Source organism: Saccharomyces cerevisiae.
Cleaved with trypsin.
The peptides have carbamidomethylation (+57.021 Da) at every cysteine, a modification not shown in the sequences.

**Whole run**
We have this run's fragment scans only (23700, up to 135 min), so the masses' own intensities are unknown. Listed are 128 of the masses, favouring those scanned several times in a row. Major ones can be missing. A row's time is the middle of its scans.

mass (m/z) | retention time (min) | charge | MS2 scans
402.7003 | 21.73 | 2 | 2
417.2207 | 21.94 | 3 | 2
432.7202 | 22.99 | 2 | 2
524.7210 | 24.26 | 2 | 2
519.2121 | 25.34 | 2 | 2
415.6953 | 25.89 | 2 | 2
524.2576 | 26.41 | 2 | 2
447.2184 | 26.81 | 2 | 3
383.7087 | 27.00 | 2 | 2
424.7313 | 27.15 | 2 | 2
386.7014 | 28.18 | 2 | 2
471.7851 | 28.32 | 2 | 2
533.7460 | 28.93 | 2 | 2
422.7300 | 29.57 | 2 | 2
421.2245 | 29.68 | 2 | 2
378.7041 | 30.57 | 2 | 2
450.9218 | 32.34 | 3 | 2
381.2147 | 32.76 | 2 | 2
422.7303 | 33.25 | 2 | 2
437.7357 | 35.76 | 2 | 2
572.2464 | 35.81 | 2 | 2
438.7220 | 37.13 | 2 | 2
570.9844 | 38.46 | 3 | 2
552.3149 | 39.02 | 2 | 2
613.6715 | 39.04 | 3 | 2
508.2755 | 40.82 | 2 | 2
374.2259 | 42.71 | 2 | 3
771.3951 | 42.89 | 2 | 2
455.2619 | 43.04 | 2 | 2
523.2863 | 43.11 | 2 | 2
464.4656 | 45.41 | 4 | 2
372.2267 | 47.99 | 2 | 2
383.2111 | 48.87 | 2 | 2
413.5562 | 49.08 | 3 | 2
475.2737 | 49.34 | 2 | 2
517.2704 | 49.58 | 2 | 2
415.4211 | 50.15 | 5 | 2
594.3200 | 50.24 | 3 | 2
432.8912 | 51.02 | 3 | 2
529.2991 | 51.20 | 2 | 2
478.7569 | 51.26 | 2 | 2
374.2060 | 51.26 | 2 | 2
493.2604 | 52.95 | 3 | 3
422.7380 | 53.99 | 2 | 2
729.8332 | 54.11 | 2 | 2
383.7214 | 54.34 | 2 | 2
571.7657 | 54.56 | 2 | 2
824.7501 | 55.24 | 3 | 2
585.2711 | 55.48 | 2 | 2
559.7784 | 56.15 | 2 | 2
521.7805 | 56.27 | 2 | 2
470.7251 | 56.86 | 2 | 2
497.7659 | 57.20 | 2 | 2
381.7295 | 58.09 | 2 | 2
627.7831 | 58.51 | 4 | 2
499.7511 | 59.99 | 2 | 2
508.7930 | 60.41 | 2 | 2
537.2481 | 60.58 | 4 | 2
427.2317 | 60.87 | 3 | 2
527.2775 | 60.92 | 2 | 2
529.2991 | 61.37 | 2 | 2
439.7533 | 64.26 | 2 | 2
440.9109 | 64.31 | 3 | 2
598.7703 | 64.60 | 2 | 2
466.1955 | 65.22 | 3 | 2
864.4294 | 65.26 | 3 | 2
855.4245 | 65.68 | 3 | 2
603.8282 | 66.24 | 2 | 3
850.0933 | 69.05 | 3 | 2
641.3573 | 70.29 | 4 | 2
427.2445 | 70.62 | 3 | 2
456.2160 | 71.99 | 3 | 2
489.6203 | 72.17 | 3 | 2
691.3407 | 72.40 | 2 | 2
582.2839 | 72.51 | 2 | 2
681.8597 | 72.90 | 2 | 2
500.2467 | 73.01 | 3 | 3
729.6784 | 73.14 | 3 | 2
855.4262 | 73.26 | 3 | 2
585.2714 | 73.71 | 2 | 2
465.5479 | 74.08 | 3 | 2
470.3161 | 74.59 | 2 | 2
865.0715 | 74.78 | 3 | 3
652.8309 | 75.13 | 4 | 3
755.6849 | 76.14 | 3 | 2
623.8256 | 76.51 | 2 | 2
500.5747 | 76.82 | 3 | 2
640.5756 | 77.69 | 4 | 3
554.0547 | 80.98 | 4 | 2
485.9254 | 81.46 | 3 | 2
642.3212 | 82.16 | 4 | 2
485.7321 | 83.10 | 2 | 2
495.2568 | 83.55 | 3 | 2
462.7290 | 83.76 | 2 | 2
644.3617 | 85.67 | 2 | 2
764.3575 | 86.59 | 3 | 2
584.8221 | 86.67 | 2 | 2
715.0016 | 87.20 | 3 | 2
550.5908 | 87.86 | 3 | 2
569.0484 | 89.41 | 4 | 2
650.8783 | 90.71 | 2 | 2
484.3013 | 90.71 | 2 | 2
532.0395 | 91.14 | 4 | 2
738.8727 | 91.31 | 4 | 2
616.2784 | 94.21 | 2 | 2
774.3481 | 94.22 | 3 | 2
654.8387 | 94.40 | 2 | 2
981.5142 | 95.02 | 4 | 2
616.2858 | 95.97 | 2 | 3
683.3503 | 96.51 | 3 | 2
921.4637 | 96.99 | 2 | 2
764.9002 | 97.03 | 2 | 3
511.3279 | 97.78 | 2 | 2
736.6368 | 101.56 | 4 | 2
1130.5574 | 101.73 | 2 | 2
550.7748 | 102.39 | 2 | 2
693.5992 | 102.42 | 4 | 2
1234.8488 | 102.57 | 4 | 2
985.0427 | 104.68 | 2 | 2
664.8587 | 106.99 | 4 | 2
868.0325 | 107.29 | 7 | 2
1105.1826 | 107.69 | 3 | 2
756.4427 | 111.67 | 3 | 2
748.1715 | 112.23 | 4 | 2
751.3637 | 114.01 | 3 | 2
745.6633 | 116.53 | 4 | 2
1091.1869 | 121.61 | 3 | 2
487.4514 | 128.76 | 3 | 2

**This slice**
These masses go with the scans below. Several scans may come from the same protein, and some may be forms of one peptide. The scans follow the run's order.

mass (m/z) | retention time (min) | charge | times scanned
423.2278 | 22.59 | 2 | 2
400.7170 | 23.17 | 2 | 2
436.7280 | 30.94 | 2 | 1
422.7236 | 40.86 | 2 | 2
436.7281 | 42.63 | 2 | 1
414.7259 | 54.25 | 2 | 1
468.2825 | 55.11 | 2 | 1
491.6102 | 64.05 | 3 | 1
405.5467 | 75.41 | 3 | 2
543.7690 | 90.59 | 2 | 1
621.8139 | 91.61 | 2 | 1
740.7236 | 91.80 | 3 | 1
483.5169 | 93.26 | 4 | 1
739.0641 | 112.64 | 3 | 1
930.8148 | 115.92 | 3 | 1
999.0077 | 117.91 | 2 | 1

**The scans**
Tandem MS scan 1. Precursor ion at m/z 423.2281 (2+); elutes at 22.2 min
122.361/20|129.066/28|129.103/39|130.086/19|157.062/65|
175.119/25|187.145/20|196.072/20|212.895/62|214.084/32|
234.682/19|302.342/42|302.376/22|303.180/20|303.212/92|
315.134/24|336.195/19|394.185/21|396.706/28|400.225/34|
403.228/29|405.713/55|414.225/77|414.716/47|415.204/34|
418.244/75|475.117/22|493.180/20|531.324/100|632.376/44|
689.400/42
Explained peaks:
y2	303.212
y3	418.244
y4	531.324
y5	632.376
y6	689.400
b1	157.062
b2	214.084
b3	315.134
y1-18	129.103
y1-17	130.086
y6-18^2	336.195
b2-18	196.072
a1	129.066
precursor-18^2	414.225
precursor-17^2	414.716
Candidate: [+27.9949]-QGTLDRK (very likely)

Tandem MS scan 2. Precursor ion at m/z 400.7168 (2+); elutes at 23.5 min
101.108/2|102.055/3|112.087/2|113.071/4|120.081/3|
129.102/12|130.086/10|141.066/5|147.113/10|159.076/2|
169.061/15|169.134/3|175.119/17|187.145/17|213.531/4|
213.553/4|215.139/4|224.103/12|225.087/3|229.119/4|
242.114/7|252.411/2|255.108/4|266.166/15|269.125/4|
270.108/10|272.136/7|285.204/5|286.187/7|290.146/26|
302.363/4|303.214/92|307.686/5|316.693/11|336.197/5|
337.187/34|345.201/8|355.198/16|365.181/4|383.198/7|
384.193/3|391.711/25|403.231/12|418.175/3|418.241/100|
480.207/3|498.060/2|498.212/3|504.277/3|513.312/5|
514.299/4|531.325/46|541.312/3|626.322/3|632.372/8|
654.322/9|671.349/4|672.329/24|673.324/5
Compared with scan 1, the neutral mass is about 45.02 Da lighter. The peaks in common include that scan's y2, y3, y4 and y5. Moved by the same mass: scan 1's b2 to 169.061, b3 to 270.108.
Explained peaks:
y1	147.113
y2	303.214
y3	418.241
y4	531.325
y4^2	266.166
y5	632.372
y5^2	316.693
y6^2	345.201
b2	169.061
b3	270.108
b6	654.322
y1-18	129.102
y1-17	130.086
y2-18	285.204
y2-17	286.187
y4-18	513.312
y4-17	514.299
y5-18^2	307.686
y6-18^2	336.197
b4-18	365.181
b5-18	480.207
a2	141.066
a3	242.114
a6	626.322
precursor-18^2	391.711
int GT	159.076
int TL-28	187.145
int TL	215.139
int LD	229.119
int DR	272.136
immonium K	101.108
immonium R-17	112.087
Candidate: [-17.0265]-QGTLDRK (near certain)

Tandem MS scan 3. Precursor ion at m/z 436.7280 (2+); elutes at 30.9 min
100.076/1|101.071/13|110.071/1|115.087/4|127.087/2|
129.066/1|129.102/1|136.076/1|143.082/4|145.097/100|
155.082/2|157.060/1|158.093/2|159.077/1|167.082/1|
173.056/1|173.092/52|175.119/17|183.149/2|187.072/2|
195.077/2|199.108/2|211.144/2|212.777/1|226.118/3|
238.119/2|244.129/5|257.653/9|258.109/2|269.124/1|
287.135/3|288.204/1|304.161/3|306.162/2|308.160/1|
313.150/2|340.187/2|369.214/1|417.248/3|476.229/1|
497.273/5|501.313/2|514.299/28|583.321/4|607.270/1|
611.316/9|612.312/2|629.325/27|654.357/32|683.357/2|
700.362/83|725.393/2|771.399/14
Explained peaks:
y1	175.119
y2	304.161
y3	417.248
y4	514.299
y4^2	257.653
y5	629.325
y6	700.362
y7	771.399
b2	173.092
b3	244.129
y1-17	158.093
y2-17	287.135
y4-17	497.273
y5-18	611.316
y5-18^2	306.162
b2-18	155.082
b3-18	226.118
a2	145.097
int AA-28	115.087
int AA	143.082
int AS[+27.9949]-28	159.077
int PI-28	183.149
int AS[+27.9949]	187.072
int PI	211.144
int AAS[+27.9949]	258.109
int PIE	340.187
Candidate: TAAS[+27.9949]PIER (very likely)

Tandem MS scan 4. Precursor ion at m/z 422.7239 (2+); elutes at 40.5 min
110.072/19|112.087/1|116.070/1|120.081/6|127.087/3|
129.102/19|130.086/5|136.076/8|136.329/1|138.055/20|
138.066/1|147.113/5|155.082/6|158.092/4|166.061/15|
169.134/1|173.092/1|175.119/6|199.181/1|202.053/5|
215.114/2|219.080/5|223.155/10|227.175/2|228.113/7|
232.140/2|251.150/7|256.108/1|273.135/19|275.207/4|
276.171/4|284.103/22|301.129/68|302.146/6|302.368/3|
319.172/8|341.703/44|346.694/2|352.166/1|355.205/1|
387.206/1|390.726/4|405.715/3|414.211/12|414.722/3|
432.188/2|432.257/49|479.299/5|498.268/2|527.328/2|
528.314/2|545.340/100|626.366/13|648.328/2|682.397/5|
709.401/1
Explained peaks:
y1	147.113
y2	275.207
y4	479.299
y5	626.366
y6^2	387.206
b2	219.080
y1-18	129.102
y1-17	130.086
y6-64	709.401
y6-64^2	355.205
b2-64	155.082
precursor-64^2	390.726
precursor-17^2	414.211
immonium F	120.081
Candidate: AM[+15.9949]FGFKK (very likely)

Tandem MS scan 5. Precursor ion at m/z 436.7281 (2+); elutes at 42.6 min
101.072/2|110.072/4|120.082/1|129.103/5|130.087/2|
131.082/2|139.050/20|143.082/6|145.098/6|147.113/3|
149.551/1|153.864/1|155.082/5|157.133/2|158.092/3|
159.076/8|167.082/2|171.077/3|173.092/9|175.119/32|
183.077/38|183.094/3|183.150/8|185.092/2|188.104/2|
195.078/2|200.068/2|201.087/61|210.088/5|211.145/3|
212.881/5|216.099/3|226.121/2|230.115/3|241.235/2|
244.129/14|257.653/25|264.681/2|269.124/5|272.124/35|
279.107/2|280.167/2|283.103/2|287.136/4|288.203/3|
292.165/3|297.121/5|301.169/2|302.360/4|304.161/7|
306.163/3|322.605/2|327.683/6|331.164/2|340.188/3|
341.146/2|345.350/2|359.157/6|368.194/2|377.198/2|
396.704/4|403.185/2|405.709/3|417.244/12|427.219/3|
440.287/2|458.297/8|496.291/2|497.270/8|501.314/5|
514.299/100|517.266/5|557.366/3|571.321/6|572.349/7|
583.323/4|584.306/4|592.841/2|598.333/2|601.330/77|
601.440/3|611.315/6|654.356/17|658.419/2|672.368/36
The same precursor as scan 3, but 12 min later. A modification may sit on another residue here, which would move the fragments between the two sites. Shared peaks include scan 3's y1, y2, y3, y4 and y4^2.
Explained peaks:
y1	175.119
y2	304.161
y3	417.244
y4	514.299
y4^2	257.653
y5	601.330
y5^2	301.169
y6	672.368
b2	201.087
b3	272.124
b4	359.157
y1-17	158.092
y2-17	287.136
y4-18	496.291
y4-17	497.270
y5-18	583.323
y5-17	584.306
y5-18^2	292.165
y6-18	654.356
y6-18^2	327.683
b2-18	183.077
b4-18	341.146
a2	173.092
a3	244.129
a4	331.164
int AS-28	131.082
int AA	143.082
int AS	159.076
int SP-18	167.082
int PI-28	183.150
int SP	185.092
int PI	211.145
int AAS	230.115
int PIE	340.188
int SPIE	427.219
Candidate: [+27.9949]-TAASPIER (very likely)

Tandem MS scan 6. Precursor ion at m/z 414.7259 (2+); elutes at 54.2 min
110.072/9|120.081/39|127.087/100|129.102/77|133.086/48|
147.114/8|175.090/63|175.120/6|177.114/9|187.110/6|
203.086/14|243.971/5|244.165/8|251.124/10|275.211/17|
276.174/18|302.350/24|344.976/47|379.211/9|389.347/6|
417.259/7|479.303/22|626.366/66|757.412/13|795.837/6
Compared with scan 4, the neutral mass is about 16.00 Da lighter. The peaks in common include scan 4's y1, y2, y4 and y5. Moved by the same mass, divided by the ion's charge: that scan's b2 to 203.086, y6^2 to 379.211.
Explained peaks:
y1	147.114
y2	275.211
y4	479.303
y5	626.366
y6	757.412
y6^2	379.211
b2	203.086
y1-18	129.102
a2	175.090
immonium F	120.081
Candidate: AMFGFKK (near certain)

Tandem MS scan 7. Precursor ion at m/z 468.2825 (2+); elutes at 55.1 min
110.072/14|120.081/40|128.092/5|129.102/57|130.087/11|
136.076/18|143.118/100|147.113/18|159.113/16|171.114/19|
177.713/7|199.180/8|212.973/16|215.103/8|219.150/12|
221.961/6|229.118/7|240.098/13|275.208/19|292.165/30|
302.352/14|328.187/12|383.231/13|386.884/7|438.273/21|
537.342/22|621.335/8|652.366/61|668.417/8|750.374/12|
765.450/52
Explained peaks:
y1	147.113
y2	275.208
y3	438.273
y4	537.342
y5	652.366
y6	765.450
y6^2	383.231
b2	171.114
y1-18	129.102
y1-17	130.087
a2	143.118
int DV	215.103
int ID	229.118
int YK	292.165
int IDV	328.187
immonium Y	136.076
Candidate: GLIDVYKK (very likely); GLLDVYKK (long shot)

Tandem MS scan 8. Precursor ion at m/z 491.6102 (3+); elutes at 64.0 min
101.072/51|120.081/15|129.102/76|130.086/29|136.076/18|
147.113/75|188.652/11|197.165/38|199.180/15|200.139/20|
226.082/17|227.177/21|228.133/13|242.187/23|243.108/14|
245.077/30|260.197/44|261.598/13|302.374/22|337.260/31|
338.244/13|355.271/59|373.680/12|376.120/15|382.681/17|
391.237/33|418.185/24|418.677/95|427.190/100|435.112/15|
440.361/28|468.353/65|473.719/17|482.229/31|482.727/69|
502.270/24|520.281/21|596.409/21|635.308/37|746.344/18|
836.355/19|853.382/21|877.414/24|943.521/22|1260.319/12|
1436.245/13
Explained peaks:
y1	147.113
y2	260.197
y3	391.237
y4	520.281
y5	635.308
y7	877.414
b2	242.187
b3	355.271
b4	468.353
b5	596.409
y1-18	129.102
y1-17	130.086
y4-18	502.270
y6-17	746.344
b3-18	337.260
b3-17	338.244
a4	440.361
int DEM	376.120
immonium Q	101.072
Candidate: KLLIQNQDEMLK (very likely); KILIQNQDEMIK (long shot)

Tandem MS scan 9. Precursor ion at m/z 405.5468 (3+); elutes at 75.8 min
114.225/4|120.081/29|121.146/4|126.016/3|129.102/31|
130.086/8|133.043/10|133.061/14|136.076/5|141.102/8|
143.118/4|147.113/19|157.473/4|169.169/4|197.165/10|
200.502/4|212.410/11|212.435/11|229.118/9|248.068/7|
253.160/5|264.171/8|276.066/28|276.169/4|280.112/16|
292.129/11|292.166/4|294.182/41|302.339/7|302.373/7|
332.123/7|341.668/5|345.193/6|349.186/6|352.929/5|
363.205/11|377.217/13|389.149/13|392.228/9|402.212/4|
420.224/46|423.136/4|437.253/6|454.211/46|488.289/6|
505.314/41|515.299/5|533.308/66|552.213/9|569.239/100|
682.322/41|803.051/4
Explained peaks:
y1	147.113
y2	294.182
y3	454.211
y4	569.239
y5	682.322
y5^2	341.668
b2	292.166
b3	363.205
b4	420.224
b5	533.308
y1-18	129.102
y1-17	130.086
y2-18	276.169
y4-17	552.213
b3-18	345.193
b4-18	402.212
b5-18	515.299
a2	264.171
a4	392.228
a5	505.314
int LD	229.118
int DC-28	248.068
int DC	276.066
int YAG	292.129
int LDC	389.149
int DCF	423.136
immonium F	120.081
immonium C(cam)	133.043
immonium Y	136.076
Candidate: KYAGILDCFK (near certain)

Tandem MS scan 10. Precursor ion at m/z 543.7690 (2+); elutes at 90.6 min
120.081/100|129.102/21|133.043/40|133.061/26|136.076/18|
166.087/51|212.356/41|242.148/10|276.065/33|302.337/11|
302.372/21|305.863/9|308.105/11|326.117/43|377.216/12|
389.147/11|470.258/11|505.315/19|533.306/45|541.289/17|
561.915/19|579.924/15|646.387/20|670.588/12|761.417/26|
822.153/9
Relative to scan 9, the neutral mass is about 128.10 Da lighter. Recurring here: scan 9's b5. Shifted by that mass: scan 9's y2 to 166.087 (y1 here), y3 to 326.117 (y2 here).
Explained peaks:
y1	166.087
y2	326.117
b5	533.306
b6	646.387
b7	761.417
y2-18	308.105
a5	505.315
int AGI	242.148
int DC	276.065
int LDC	389.147
immonium F	120.081
immonium C(cam)	133.043
immonium Y	136.076
Candidate: KYAGILDCF (near certain)

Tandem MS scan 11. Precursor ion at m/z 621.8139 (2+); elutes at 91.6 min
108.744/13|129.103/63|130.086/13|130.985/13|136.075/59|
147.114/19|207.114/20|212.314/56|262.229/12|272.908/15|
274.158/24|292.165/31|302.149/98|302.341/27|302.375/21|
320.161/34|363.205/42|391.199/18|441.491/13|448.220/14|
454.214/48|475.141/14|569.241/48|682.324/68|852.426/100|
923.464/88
Relative to scan 9, this peptide measures about 27.99 Da heavier. Recurring here: scan 9's y1, y3, y4 and y5. Moved by the same mass: scan 9's b2 to 320.161, b3 to 391.199, b4 to 448.220.
Explained peaks:
y1	147.114
y3	454.214
y4	569.241
y5	682.324
y7	852.426
y8	923.464
b2	320.161
b3	391.199
b4	448.220
y1-17	130.086
b2-18	302.149
a1	129.103
a2	292.165
a3	363.205
immonium Y	136.075
Candidate: [+27.9949]-KYAGILDCFK (toss-up); K[+27.9949]YAGILDCFK (long shot)

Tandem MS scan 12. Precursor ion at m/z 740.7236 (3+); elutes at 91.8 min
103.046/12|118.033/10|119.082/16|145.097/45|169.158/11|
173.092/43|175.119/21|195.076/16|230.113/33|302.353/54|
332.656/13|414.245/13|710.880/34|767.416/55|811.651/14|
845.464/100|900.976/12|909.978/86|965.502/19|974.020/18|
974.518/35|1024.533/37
Explained peaks:
y1	175.119
y12^2	710.880
y13^2	767.416
y15^2	845.464
y16^2	909.978
y17^2	974.020
y18^2	1024.533
b2	173.092
y16-18^2	900.976
y17-17^2	965.502
a2	145.097
int TQ	230.113
y17^2+i	974.518
Candidate: TATQEGVISFWRGNTANVIR (very likely)

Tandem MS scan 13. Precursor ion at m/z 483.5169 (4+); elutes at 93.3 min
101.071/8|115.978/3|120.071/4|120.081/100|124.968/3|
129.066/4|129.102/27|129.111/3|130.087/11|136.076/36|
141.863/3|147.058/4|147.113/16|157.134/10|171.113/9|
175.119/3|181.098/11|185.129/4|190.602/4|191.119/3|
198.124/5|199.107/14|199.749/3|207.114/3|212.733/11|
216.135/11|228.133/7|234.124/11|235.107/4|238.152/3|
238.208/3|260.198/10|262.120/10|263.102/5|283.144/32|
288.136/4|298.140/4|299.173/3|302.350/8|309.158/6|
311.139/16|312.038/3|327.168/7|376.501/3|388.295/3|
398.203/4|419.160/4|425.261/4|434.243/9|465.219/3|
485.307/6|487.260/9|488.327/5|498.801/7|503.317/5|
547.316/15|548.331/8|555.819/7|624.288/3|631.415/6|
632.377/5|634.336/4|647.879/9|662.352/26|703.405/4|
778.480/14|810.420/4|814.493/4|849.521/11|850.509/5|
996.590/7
Explained peaks:
y1	147.113
y2	260.198
y3	388.295
y4	503.317
y5	631.415
y6	778.480
y7	849.521
y7^2	425.261
y8	996.590
y8^2	498.801
y9^2	555.819
y11^2	647.879
b2	311.139
y1-18	129.102
y1-17	130.087
y4-18	485.307
y12-17^2	703.405
a2	283.144
int AL-28	157.134
int PT-28	171.113
int PT-18	181.098
int AL	185.129
int PT	199.107
int LN	228.133
int NF-28	234.124
int NF	262.120
int ALN	299.173
int PTQ-18	309.158
int PTQ	327.168
int PTQA	398.203
immonium Q	101.071
immonium F	120.081
immonium Y	136.076
Candidate: YFPTQALNFAFKDKIK (near certain)

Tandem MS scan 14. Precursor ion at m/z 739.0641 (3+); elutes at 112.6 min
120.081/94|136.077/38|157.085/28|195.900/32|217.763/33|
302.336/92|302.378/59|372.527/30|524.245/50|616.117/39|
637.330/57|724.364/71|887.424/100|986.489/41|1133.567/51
Explained peaks:
y4	524.245
y5	637.330
y6	724.364
y7	887.424
y8	986.489
y9	1133.567
immonium F	120.081
immonium Y	136.077
Candidate: LASGGAAGALSLLFVYSLDYAR (very likely)

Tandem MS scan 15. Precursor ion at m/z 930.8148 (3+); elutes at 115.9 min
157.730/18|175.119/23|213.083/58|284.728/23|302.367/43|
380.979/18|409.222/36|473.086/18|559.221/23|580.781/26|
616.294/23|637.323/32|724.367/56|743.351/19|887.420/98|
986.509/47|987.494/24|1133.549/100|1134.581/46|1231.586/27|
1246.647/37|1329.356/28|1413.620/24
Relative to scan 14, the neutral mass is about 575.25 Da heavier. The peaks in common include that scan's y5, y6, y7, y8 and y9.
Explained peaks:
y1	175.119
y3	409.222
y5	637.323
y6	724.367
y7	887.420
y8	986.509
y9	1133.549
y10	1246.647
b14	1231.586
b5-17	559.221
b7-17	743.351
Candidate: WFAGNLASGGAAGALSLLFVYSLDYAR (very likely)

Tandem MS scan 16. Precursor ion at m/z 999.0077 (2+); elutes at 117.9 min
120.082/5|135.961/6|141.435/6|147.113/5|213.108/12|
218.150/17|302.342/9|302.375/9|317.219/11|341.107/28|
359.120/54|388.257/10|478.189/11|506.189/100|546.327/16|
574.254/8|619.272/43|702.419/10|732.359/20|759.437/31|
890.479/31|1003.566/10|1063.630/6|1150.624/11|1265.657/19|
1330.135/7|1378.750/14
Explained peaks:
y1	147.113
y2	218.150
y3	317.219
y4	388.257
y6	546.327
y8	702.419
y9	759.437
y10	890.479
y11	1003.566
y12	1150.624
y13	1265.657
y14	1378.750
b3	359.120
b4	506.189
b5	619.272
b6	732.359
b3-18	341.107
immonium F	120.082
Candidate: [+27.9949]-ESNFLIDFLMGGVSAAVAK (very likely)

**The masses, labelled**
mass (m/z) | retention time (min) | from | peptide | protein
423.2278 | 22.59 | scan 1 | [+27.9949]-QGTLDRK | PET9
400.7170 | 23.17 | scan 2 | [-17.0265]-QGTLDRK | PET9
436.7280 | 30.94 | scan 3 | TAAS[+27.9949]PIER | PET9 (or a close relative)
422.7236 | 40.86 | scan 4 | AM[+15.9949]FGFKK | PET9
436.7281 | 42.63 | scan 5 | [+27.9949]-TAASPIER | PET9 (or a close relative)
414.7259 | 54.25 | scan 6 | AMFGFKK | PET9
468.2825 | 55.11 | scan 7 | GLIDVYKK | PET9 (or a close relative)
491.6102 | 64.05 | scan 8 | KLLIQNQDEMLK | PET9 (or a close relative)
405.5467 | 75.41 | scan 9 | KYAGILDCFK | PET9
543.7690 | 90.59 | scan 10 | KYAGILDCF | PET9
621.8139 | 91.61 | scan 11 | [+27.9949]-KYAGILDCFK (site uncertain) | PET9
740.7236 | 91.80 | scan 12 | TATQEGVISFWRGNTANVIR | PET9
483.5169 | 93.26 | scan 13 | YFPTQALNFAFKDKIK | PET9 (or a close relative)
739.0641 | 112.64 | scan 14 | LASGGAAGALSLLFVYSLDYAR | PET9
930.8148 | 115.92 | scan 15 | WFAGNLASGGAAGALSLLFVYSLDYAR | PET9
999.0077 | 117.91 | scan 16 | [+27.9949]-ESNFLIDFLMGGVSAAVAK | PET9

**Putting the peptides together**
- Scans 1, 2, 3, 4, 5, 6, 7, 8, 9, 10, 11, 12, 13, 14, 15 and 16: 12 peptides of ADP,ATP carrier protein 2 (PET9, P18239). These scans cover residues 20-46, 48-75, 77-119, 126-152 and 172-179 of its 318 residues. 4 of the peptides could also come from a close relative.